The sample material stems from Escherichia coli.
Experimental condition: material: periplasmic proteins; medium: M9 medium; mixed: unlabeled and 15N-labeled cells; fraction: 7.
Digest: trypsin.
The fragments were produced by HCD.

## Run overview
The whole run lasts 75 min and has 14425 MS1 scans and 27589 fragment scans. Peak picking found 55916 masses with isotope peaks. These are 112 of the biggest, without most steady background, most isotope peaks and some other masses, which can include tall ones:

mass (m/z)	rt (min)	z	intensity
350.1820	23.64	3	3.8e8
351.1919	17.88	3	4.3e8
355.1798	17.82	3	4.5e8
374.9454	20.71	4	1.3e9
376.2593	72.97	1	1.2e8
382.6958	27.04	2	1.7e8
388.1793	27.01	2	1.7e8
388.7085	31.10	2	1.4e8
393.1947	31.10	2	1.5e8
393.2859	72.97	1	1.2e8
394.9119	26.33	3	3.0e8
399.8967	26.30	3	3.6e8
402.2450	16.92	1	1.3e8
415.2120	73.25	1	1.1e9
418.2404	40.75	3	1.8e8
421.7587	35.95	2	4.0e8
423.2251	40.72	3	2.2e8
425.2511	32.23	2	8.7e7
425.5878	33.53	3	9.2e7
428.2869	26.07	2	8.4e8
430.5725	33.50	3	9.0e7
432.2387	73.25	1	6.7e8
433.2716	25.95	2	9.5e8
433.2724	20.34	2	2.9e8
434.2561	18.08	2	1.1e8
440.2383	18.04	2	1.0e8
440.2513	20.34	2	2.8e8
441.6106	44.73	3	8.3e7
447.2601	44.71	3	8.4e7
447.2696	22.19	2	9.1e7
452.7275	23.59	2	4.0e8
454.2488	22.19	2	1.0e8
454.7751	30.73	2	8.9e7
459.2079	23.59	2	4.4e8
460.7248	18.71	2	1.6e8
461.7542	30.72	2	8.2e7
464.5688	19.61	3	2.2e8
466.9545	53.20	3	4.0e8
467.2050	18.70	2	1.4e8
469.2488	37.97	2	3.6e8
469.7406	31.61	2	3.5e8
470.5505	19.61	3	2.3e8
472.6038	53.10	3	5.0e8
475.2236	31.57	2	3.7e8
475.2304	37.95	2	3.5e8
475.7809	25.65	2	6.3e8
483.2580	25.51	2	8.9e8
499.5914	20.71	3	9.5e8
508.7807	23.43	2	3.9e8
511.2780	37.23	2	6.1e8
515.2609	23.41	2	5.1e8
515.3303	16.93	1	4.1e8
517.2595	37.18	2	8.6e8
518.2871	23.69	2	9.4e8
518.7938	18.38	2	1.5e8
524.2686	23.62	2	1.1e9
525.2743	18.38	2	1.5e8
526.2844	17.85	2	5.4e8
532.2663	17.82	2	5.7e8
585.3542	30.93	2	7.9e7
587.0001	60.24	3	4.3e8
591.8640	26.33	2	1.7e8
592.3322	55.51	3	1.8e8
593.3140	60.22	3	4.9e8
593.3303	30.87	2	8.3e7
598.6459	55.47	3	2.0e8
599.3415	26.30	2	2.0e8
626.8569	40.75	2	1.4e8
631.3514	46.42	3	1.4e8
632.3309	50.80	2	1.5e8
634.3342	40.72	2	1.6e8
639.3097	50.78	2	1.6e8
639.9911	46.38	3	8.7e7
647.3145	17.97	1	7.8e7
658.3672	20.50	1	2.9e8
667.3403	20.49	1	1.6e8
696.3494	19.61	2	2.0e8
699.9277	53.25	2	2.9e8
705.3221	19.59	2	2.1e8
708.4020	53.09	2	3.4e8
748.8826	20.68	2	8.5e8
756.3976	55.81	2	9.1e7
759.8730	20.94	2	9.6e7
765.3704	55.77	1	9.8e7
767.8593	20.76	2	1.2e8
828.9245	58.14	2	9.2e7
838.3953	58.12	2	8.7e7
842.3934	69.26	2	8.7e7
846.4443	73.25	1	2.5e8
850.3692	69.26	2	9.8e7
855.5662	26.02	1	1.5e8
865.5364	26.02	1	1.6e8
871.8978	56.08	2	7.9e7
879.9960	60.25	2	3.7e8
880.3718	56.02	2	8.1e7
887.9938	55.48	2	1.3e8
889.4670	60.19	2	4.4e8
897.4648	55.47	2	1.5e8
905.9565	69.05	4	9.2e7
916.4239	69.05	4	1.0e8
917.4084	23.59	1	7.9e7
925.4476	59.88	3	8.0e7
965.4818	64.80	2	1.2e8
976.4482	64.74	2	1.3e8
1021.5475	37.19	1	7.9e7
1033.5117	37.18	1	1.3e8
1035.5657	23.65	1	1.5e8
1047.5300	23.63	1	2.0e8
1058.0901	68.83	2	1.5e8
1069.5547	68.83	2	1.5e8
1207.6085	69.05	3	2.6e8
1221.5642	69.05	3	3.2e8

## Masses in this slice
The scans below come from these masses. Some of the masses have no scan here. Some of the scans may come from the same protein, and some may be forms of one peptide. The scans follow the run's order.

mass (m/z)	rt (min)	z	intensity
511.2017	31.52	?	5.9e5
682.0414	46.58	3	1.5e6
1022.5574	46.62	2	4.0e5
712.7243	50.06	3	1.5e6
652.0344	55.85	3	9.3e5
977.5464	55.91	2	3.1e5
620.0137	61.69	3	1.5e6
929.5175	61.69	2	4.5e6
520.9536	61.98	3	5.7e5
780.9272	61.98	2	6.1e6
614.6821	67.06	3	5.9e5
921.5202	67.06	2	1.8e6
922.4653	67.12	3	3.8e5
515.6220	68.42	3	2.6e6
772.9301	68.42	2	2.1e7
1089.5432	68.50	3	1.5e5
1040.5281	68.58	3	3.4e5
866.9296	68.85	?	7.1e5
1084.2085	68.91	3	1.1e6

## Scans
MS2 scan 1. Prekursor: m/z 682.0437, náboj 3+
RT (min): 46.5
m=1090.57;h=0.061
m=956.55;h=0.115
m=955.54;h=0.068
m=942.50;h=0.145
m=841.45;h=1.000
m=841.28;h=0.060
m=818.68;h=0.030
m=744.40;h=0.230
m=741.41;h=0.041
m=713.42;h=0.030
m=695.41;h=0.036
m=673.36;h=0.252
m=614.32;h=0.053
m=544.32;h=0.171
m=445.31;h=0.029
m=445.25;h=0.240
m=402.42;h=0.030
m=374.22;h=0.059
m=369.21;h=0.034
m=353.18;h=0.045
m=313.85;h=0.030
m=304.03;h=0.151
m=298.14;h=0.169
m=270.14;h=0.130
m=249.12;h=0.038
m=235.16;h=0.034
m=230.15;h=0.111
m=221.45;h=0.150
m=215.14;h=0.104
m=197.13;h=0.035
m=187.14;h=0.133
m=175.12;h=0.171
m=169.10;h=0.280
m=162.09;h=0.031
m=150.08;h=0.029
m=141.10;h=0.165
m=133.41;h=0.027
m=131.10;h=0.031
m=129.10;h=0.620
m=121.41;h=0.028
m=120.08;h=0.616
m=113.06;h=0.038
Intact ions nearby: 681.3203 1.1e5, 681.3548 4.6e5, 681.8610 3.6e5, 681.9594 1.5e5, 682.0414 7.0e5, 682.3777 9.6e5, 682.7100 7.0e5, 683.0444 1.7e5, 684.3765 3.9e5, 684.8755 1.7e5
Assignments: 841.45 y8 | 120.08 imm(F) | 169.10 internal-PA | 673.36 y6 | 445.25 y4 | 744.40 y7 | 175.12 y1 | 544.32 y5 | 298.14 internal-PAE | 141.10 internal-PA-CO | 942.50 y9 | 187.14 a2 | 270.14 internal-PAT | 230.15 internal-TK | 215.14 b2 | 955.54 b9 | 374.22 y3 | 249.12 internal-FT | 695.41 b7-H2O | 197.13 b2-H2O | 713.42 b7
Interpretation: LTKPATTLEFTPAEVAAQR (99%)

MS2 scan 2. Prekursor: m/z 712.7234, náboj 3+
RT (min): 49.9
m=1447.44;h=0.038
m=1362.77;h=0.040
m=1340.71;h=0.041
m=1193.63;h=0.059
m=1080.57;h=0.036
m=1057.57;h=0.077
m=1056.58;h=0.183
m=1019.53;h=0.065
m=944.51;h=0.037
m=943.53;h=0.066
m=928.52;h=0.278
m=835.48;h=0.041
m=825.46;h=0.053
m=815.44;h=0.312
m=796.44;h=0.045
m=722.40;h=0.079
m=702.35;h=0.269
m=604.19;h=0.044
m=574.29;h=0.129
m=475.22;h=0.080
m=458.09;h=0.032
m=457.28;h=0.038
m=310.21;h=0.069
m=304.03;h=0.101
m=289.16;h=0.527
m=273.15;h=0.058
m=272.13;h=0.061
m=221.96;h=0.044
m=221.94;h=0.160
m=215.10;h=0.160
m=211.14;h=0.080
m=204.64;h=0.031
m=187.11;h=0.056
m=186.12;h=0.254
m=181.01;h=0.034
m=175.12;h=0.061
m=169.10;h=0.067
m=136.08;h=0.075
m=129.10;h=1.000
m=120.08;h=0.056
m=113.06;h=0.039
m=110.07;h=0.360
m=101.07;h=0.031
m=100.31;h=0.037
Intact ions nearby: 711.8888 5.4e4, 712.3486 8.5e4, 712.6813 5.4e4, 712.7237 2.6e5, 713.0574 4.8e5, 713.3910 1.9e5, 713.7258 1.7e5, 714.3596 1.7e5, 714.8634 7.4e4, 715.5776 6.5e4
Assignments: 289.16 y2 | 110.07 imm(H) | 815.44 y7 | 928.52 y8 | 702.35 y6 | 186.12 internal-GK | 1056.58 y9 | 215.10 b2 | 574.29 y5 | 475.22 y4 | 211.14 internal-PL | 722.40 internal-PLVFHQ | 310.21 internal-PLV | 943.53 b9 | 272.13 y2-NH3 | 175.12 y1 | 1193.63 y10 | 273.15 internal-SGK | 120.08 imm(F) | 187.11 a2 | 825.46 y14++ | 1340.71 y11 | 457.28 internal-PLVF | 1080.57 b10 | 101.07 imm(Q)
Interpretation: VDSGKPLVFHQLIQVADNR (99%)

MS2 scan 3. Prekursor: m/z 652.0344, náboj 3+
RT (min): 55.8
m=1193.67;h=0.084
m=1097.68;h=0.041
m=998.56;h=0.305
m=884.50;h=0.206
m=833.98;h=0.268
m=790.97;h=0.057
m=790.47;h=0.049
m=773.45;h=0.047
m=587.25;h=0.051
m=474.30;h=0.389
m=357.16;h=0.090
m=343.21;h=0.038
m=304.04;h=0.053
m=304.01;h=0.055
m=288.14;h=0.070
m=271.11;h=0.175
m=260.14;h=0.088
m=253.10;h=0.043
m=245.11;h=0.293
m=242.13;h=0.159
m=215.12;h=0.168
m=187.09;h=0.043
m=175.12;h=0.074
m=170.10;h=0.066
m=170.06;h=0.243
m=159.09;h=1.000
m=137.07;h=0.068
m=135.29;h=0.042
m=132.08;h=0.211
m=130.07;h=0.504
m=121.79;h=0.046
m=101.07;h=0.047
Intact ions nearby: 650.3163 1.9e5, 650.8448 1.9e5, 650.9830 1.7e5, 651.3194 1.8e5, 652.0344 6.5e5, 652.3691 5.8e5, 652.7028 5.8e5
Assignments: 159.09 imm(W) | 474.30 y4 | 998.56 y9 | 833.98 y15++ | 884.50 y16++ | 357.16 b3-H2O | 260.14 a2 | 175.12 y1 | 288.14 b2 | 790.97 y14++ isotope | 790.47 y14++ | 101.07 imm(Q) | 773.45 y7 | 343.21 y3-H2O
Interpretation: WTSAQLLRPQALDLVSR (90%)

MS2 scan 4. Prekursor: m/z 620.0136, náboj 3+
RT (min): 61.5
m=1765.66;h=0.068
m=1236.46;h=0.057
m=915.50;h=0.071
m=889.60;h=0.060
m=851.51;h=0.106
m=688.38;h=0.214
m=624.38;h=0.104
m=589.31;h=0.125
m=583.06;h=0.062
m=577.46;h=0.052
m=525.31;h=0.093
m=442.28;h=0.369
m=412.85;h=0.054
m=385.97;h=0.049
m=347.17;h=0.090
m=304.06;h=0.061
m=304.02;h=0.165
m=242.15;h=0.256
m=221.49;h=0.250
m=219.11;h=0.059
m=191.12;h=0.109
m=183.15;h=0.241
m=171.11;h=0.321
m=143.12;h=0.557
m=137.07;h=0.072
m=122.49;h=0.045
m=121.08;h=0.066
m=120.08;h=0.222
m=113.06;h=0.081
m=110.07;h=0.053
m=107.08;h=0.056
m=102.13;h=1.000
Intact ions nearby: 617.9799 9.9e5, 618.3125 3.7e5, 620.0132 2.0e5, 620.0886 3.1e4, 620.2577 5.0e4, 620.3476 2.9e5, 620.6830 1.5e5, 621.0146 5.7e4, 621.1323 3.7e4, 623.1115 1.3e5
Assignments: 143.12 a2 | 442.28 y4 | 171.11 b2 | 242.15 b3 | 120.08 imm(F) | 688.38 y6 | 589.31 y5 | 191.12 internal-AF-CO | 851.51 y8-CH4SO | 624.38 y6-CH4SO | 525.31 y5-CH4SO | 915.50 y8 | 219.11 internal-AF
Interpretation: GIAFAPLSSVNLVM[+15.9949]PVAR (90%)

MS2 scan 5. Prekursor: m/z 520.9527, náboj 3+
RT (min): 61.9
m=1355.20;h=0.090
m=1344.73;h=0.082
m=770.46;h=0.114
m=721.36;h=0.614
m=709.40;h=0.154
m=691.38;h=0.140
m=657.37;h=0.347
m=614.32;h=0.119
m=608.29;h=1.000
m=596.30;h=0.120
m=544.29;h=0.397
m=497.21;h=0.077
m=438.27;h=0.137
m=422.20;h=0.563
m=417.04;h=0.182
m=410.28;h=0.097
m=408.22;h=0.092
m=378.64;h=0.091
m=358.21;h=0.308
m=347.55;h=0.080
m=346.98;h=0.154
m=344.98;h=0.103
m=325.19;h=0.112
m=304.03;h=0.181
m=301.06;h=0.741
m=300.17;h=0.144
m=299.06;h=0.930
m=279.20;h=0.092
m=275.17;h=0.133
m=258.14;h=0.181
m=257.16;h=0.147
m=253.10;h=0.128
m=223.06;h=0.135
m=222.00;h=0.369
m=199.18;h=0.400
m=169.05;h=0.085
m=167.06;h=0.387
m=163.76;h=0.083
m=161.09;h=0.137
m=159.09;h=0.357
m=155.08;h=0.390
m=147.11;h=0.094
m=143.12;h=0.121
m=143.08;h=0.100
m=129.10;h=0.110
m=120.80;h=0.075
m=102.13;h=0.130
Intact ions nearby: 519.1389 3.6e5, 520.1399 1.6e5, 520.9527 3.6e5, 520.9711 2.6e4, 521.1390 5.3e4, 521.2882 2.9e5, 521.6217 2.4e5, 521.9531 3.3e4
Assignments: 608.29 y4 | 721.36 y5 | 422.20 y3 | 544.29 y4-CH4SO | 159.09 imm(W) | 657.37 y5-CH4SO | 358.21 y3-CH4SO | 258.14 y2-NH3 | 709.40 b8-H2O | 257.16 y2-H2O | 161.09 a2 | 275.17 y2 | 596.30 b7-H2O | 614.32 b7 | 770.46 y6-CH4SO | 325.19 internal-PGLG | 129.10 y1-H2O | 147.11 y1
Interpretation: TSTPGLGLLLWM[+15.9949]QK (90%)

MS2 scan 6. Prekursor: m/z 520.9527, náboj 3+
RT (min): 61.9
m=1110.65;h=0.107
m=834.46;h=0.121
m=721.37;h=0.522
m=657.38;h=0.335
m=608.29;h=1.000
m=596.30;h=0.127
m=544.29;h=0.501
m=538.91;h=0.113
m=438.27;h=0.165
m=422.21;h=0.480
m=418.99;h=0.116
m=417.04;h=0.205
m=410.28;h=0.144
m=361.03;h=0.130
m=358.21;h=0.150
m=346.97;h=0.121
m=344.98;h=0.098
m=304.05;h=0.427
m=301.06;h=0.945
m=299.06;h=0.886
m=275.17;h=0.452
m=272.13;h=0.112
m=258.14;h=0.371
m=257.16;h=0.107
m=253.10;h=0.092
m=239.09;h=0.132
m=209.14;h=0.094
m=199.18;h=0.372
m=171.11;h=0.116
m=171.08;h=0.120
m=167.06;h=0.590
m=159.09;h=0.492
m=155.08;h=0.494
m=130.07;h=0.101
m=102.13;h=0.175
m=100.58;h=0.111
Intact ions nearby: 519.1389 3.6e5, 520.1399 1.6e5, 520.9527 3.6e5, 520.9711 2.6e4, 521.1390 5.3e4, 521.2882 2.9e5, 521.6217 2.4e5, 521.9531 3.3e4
The same precursor as scan 5 and at about the same time. Recurring here: scan 5's y2, y3, y4 and y5.
Assignments: 608.29 y4 | 721.37 y5 | 544.29 y4-CH4SO | 159.09 imm(W) | 422.21 y3 | 275.17 y2 | 258.14 y2-NH3 | 657.38 y5-CH4SO | 438.27 internal-PGLGL | 358.21 y3-CH4SO | 596.30 b7-H2O | 834.46 y6 | 171.08 b2-H2O | 272.13 b3-H2O | 257.16 y2-H2O
Interpretation: TSTPGLGLLLWM[+15.9949]QK (90%)

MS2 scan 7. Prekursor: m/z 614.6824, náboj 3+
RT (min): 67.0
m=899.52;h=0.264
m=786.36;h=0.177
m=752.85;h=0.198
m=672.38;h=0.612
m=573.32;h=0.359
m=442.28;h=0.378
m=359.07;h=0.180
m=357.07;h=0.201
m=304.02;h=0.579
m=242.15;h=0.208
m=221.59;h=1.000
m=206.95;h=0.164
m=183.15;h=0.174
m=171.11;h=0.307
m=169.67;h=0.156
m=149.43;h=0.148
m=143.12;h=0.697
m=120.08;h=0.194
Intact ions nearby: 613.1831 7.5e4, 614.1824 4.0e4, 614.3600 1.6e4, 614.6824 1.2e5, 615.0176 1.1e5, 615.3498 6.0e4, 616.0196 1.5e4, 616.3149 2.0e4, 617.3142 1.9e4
Relative to scan 4, the neutral mass is about 15.99 Da lighter. Recurring here: that scan's b2, b3 and y4. Moved by the same mass: scan 4's y5 to 573.32, y6 to 672.38, y8 to 899.52.
Assignments: 143.12 a2 | 672.38 y6 | 442.28 y4 | 573.32 y5 | 171.11 b2 | 899.52 y8 | 242.15 b3 | 120.08 imm(F)
Interpretation: GIAFAPLSSVNLVMPVAR (90%)

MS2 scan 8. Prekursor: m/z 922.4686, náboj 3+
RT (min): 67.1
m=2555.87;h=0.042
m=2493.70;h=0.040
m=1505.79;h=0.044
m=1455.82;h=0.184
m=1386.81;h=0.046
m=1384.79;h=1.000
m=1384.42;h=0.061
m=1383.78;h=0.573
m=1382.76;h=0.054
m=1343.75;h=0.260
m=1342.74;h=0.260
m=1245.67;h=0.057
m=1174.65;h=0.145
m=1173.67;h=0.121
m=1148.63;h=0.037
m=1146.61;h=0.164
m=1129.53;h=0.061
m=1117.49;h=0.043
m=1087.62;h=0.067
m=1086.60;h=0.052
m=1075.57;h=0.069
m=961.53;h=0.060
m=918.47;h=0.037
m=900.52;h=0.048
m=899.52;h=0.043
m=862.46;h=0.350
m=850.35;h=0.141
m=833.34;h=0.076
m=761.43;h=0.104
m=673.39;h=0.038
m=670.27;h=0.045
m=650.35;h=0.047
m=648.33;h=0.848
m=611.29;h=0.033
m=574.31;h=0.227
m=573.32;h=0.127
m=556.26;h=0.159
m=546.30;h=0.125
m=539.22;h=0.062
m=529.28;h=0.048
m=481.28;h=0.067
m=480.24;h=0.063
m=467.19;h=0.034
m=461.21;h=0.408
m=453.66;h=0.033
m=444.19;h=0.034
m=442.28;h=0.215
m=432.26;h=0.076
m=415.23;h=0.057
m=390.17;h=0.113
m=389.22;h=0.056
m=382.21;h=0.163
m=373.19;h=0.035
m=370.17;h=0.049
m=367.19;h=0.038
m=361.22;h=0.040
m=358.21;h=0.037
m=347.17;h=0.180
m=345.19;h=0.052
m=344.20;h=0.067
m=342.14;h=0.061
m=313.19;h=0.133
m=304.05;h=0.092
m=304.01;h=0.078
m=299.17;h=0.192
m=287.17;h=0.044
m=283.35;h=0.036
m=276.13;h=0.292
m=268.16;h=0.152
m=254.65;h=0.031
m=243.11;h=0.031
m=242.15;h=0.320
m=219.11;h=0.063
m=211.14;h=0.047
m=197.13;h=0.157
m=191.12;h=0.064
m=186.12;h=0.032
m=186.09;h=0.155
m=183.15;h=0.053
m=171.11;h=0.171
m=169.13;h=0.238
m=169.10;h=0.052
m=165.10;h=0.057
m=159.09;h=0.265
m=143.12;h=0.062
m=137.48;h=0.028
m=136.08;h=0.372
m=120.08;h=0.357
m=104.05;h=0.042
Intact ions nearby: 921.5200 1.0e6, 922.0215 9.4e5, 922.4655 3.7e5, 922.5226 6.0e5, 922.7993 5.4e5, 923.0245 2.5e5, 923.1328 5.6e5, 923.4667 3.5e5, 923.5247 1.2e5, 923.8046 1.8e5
Assignments: 648.33 y6 | 461.21 b4 | 136.08 imm(Y) | 120.08 imm(F) | 862.46 y8 | 276.13 b2 | 159.09 imm(W) | 1343.75 y13 isotope | 1342.74 y13 | 574.31 b5 | 299.17 internal-NAI | 1146.61 y11 | 382.21 internal-PVAN | 268.16 internal-PVA | 546.30 a5 | 390.17 b3 | 761.43 y7 | 1075.57 y10 | 481.28 y9++ | 480.24 y4 | 1129.53 b10 | 961.53 y9 | 1245.67 y12 | 370.17 internal-PTGN | 529.28 y10-H2O++ | 1505.79 y14 | 104.05 imm(M) | 373.19 internal-PAGF | 444.19 b4-NH3
Interpretation: FQNAIPTGNWMYPVANVTLPAGFEK (99%)

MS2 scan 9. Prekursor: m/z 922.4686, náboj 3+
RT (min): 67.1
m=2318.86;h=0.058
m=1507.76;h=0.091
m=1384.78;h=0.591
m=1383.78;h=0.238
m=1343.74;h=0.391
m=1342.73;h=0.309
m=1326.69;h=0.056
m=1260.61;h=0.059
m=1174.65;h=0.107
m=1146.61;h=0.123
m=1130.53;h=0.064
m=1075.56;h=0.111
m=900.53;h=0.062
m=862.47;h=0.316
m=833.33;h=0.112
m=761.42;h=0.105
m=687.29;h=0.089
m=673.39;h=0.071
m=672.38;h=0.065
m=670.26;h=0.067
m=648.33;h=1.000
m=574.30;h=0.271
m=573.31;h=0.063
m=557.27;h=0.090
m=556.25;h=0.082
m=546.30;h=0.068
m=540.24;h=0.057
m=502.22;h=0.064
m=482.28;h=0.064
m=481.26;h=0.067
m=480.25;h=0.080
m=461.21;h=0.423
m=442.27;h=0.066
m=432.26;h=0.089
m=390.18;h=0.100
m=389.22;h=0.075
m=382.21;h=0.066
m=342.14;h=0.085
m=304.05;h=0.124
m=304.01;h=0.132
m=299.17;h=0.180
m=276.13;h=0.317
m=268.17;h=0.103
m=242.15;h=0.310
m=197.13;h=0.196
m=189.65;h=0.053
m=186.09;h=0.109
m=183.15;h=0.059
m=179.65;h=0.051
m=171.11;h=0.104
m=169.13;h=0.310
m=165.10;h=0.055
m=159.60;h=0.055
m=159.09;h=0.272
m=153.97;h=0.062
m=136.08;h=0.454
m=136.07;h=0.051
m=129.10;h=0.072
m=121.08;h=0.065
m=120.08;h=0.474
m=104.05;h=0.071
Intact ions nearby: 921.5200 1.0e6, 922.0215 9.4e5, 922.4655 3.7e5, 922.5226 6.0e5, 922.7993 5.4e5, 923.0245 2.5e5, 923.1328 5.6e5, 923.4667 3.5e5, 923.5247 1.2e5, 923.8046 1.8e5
The same precursor as scan 8 and at about the same time. Recurring here: scan 8's b5, y4, y6, y7, y8, y10, y11 and y13.
Assignments: 648.33 y6 | 120.08 imm(F) | 136.08 imm(Y) | 461.21 b4 | 1343.74 y13 isotope | 276.13 b2 | 862.47 y8 | 169.13 internal-PV-CO | 1342.73 y13 | 159.09 imm(W) | 574.30 b5 | 197.13 internal-PV | 299.17 internal-NAI | 1146.61 y11 | 1075.56 y10 | 186.09 internal-NA | 761.42 y7 | 171.11 internal-VA | 268.17 internal-PVA | 390.18 b3 | 557.27 b5-NH3 | 556.25 internal-PTGNW | 480.25 y4 | 129.10 y1-H2O | 104.05 imm(M) | 546.30 a5 | 481.26 y9++ | 382.21 internal-PVAN | 1260.61 b11
Interpretation: FQNAIPTGNWMYPVANVTLPAGFEK (99%)

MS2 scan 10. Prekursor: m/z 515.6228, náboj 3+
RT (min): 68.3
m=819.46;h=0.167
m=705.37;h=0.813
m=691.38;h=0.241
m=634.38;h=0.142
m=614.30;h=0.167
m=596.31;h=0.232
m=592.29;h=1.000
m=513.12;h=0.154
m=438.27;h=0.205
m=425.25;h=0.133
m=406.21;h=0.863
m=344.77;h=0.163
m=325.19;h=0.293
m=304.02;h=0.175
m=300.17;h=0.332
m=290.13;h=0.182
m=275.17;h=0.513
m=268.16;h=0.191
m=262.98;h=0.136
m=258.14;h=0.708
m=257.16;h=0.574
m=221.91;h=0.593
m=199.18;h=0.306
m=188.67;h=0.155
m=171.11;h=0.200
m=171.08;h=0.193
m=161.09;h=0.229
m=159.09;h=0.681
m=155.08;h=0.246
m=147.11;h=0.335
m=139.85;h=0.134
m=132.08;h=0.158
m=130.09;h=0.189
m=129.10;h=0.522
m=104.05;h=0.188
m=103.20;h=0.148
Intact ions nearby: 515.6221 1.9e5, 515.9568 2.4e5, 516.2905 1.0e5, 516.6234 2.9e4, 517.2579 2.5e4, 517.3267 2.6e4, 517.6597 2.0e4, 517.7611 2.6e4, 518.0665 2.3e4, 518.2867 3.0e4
Against scan 5, this peptide measures about 15.99 Da lighter. Shared peaks include that scan's b7, y1 and y2. Shifted by that mass: that scan's y3 to 406.21, y4 to 592.29, y5 to 705.37.
Assignments: 592.29 y4 | 406.21 y3 | 705.37 y5 | 258.14 y2-NH3 | 159.09 imm(W) | 257.16 y2-H2O | 129.10 y1-H2O | 275.17 y2 | 147.11 y1 | 300.17 internal-LW | 325.19 internal-PGLG | 155.08 internal-PG | 596.31 b7-H2O | 161.09 a2 | 438.27 internal-PGLGL | 171.11 internal-GL | 171.08 b2-H2O | 268.16 internal-PGL | 130.09 y1-NH3 | 104.05 imm(M) | 290.13 b3 | 614.30 b7
Interpretation: TSTPGLGLLLWMQK (99%)

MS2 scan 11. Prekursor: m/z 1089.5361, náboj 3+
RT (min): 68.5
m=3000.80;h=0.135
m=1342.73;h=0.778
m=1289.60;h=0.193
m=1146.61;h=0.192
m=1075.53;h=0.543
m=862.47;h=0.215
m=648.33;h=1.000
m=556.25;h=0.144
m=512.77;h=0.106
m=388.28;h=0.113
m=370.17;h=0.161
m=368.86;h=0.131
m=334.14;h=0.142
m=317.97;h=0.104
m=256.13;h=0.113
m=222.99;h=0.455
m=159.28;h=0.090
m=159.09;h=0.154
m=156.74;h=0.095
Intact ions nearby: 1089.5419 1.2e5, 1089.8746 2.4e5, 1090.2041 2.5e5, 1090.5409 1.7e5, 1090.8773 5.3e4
Compared with scan 8, this peptide measures about 501.20 Da heavier. Shared peaks include that scan's y6, y8, y11 and y13. Shifted by that mass: that scan's b5 to 1075.53 (b10 here).
Assignments: 648.33 y6 | 1342.73 y13 | 1075.53 b10 | 862.47 y8 | 1146.61 y11 | 370.17 internal-PTGN | 159.09 imm(W) | 556.25 internal-PTGNW | 334.14 b3 | 256.13 internal-SPA
Interpretation: M[+15.9949]VSPAFQNAIPTGNWMYPVANVTLPAGFEK (60%)

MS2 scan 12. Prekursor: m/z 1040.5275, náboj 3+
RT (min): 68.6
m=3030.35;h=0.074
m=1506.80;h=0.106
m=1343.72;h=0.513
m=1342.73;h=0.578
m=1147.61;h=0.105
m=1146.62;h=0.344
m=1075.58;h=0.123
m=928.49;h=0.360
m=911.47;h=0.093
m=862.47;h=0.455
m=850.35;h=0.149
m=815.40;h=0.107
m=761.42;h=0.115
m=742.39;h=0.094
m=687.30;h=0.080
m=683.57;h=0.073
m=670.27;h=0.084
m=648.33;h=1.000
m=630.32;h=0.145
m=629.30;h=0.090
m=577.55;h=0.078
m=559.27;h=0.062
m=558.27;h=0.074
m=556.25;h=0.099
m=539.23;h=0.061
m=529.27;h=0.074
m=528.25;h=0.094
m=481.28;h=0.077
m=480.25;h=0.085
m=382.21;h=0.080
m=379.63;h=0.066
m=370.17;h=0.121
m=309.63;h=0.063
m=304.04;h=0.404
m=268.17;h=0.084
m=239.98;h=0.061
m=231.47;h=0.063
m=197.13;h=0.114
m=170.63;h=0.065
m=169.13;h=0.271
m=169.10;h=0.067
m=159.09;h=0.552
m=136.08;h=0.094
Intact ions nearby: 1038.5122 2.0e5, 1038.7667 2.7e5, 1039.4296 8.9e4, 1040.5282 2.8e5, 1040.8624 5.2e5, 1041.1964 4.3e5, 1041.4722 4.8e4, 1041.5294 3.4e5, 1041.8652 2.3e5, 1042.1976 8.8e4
Compared with scan 8, this peptide measures about 354.18 Da heavier. The peaks in common include scan 8's y4, y6, y7, y8, y9++, y10, y11 and y13. Shifted by that mass: scan 8's b2 to 630.32 (b6 here), b4 to 815.40 (b8 here), b5 to 928.49 (b9 here).
Assignments: 648.33 y6 | 1342.73 y13 | 159.09 imm(W) | 862.47 y8 | 928.49 b9 | 1146.62 y11 | 169.13 internal-PV-CO | 630.32 b6 | 1075.58 y10 | 370.17 internal-PTGN | 761.42 y7 | 197.13 internal-PV | 815.40 b8 | 556.25 internal-PTGNW | 136.08 imm(Y) | 911.47 b9-NH3 | 629.30 internal-PAFQNA | 480.25 y4 | 268.17 internal-PVA | 687.30 internal-PTGNWM | 382.21 internal-PVAN | 481.28 y9++ | 169.10 b2-H2O
Interpretation: VSPAFQNAIPTGNWMYPVANVTLPAGFEK (90%)

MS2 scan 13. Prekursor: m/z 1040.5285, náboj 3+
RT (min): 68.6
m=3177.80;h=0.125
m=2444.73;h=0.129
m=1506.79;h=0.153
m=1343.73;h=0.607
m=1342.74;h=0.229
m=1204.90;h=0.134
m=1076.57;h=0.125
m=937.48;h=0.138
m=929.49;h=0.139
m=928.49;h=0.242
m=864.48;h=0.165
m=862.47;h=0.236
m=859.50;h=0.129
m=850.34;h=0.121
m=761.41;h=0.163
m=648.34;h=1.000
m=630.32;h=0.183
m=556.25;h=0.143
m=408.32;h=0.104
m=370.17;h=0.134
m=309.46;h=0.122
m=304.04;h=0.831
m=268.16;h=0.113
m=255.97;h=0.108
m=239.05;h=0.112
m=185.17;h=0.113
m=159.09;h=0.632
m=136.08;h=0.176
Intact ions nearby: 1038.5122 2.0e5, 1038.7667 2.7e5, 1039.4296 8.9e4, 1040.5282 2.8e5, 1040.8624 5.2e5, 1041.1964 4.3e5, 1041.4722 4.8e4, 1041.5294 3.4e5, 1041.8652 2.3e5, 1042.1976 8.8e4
The same precursor as scan 12 and at about the same time. Recurring here: scan 12's b6, b9, y6, y7, y8 and y13.
Assignments: 648.34 y6 | 159.09 imm(W) | 928.49 b9 | 862.47 y8 | 1342.74 y13 | 630.32 b6 | 136.08 imm(Y) | 761.41 y7 | 556.25 internal-PTGNW | 370.17 internal-PTGN | 268.16 internal-PVA
Interpretation: VSPAFQNAIPTGNWMYPVANVTLPAGFEK (60%)

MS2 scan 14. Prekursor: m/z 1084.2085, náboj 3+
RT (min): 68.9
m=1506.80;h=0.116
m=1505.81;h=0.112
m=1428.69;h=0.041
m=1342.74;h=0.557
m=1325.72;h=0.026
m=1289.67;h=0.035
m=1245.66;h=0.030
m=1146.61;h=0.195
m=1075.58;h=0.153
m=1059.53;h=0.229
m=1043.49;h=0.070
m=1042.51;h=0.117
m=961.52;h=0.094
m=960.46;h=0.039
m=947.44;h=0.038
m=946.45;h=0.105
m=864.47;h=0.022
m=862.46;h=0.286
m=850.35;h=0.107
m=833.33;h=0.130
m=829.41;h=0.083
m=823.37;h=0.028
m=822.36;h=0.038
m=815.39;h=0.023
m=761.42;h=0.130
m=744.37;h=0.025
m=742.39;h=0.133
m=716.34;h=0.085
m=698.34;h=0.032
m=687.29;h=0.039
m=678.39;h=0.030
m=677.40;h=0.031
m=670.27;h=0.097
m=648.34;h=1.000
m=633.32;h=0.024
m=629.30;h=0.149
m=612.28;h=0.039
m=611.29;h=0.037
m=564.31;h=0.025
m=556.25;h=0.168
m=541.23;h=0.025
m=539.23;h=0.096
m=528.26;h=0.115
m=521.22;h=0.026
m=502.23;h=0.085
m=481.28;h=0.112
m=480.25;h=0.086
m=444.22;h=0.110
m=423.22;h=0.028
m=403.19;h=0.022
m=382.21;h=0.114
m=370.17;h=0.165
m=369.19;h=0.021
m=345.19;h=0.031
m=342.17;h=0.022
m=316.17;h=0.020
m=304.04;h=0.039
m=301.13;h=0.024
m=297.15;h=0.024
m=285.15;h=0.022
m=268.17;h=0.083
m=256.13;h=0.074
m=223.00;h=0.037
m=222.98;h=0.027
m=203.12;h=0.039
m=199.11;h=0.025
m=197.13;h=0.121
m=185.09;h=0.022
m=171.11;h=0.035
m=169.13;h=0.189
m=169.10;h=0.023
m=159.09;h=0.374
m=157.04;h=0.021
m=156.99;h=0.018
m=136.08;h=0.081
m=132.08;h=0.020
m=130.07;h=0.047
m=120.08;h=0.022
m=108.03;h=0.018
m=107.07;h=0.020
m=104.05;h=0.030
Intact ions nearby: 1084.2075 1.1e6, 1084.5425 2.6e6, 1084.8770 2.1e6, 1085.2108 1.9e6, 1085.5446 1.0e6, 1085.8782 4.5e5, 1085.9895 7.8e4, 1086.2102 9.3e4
Against scan 12, the neutral mass is about 131.04 Da heavier. Shared peaks include that scan's y4, y6, y7, y8, y9++, y10, y11 and y13. Moved by the same mass: scan 12's b8 to 946.45 (b9 here), b9 to 1059.53 (b10 here).
Assignments: 648.34 y6 | 1342.74 y13 | 159.09 imm(W) | 862.46 y8 | 1059.53 b10 | 1146.61 y11 | 169.13 internal-PV-CO | 556.25 internal-PTGNW | 370.17 internal-PTGN | 1075.58 y10 | 629.30 internal-PAFQNA | 761.42 y7 | 197.13 internal-PV | 1042.51 b10-NH3 | 1506.80 y14 isotope | 382.21 internal-PVAN | 1505.81 y14 | 481.28 y9++ | 444.22 internal-PAFQ | 946.45 b9 | 961.52 y9 | 480.25 y4 | 502.23 internal-PAGFE | 268.17 internal-PVA | 136.08 imm(Y) | 256.13 internal-SPA | 1428.69 b14 | 687.29 internal-PTGNWM | 203.12 a2 | 960.46 y17-NH3++ | 171.11 internal-VA | 104.05 imm(M) | 1245.66 y12 | 423.22 y3 | 1325.72 y13-NH3 | 199.11 internal-PT | 301.13 internal-NW | 633.32 b6 | 169.10 internal-PA | 403.19 internal-SPAF | 120.08 imm(F) | 185.09 internal-SP | 316.17 internal-PAF
Interpretation: MVSPAFQNAIPTGNWMYPVANVTLPAGFEK (99%)

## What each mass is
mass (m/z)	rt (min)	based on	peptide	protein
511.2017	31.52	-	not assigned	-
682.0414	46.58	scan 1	LTKPATTLEFTPAEVAAQR	thiB
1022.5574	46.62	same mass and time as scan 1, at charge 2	LTKPATTLEFTPAEVAAQR	thiB
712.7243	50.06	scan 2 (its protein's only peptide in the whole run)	VDSGKPLVFHQLIQVADNR	entF (rests on one peptide)
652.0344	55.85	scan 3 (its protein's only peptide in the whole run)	WTSAQLLRPQALDLVSR	mepA (rests on one peptide)
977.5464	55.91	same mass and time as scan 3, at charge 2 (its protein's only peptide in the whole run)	WTSAQLLRPQALDLVSR	mepA (rests on one peptide)
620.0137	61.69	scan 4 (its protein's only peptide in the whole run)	GIAFAPLSSVNLVM[+15.9949]PVAR	alsB (rests on one peptide)
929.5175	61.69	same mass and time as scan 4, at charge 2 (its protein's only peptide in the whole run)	GIAFAPLSSVNLVM[+15.9949]PVAR	alsB (rests on one peptide)
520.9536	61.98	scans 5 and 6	TSTPGLGLLLWM[+15.9949]QK	thiB
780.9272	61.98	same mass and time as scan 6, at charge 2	TSTPGLGLLLWM[+15.9949]QK	thiB
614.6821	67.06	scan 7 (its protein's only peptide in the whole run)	GIAFAPLSSVNLVMPVAR	alsB (rests on one peptide)
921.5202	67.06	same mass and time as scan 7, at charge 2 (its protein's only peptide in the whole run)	GIAFAPLSSVNLVMPVAR	alsB (rests on one peptide)
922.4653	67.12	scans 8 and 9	FQNAIPTGNWMYPVANVTLPAGFEK	thiB
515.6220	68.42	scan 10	TSTPGLGLLLWMQK	thiB
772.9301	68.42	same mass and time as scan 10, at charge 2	TSTPGLGLLLWMQK	thiB
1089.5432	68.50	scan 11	M[+15.9949]VSPAFQNAIPTGNWMYPVANVTLPAGFEK (uncertain)	thiB, if the peptide is right
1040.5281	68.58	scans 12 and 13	VSPAFQNAIPTGNWMYPVANVTLPAGFEK	thiB
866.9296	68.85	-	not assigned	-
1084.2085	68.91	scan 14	MVSPAFQNAIPTGNWMYPVANVTLPAGFEK	thiB

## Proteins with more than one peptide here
- Scans 1, 5, 6, 8, 9, 10, 12 and 14: 5 peptides of Thiamine-binding periplasmic protein (thiB, P31550). These scans cover residues 160-173 and 266-314 of its 327 residues. Scans 11 and 13 may belong here too.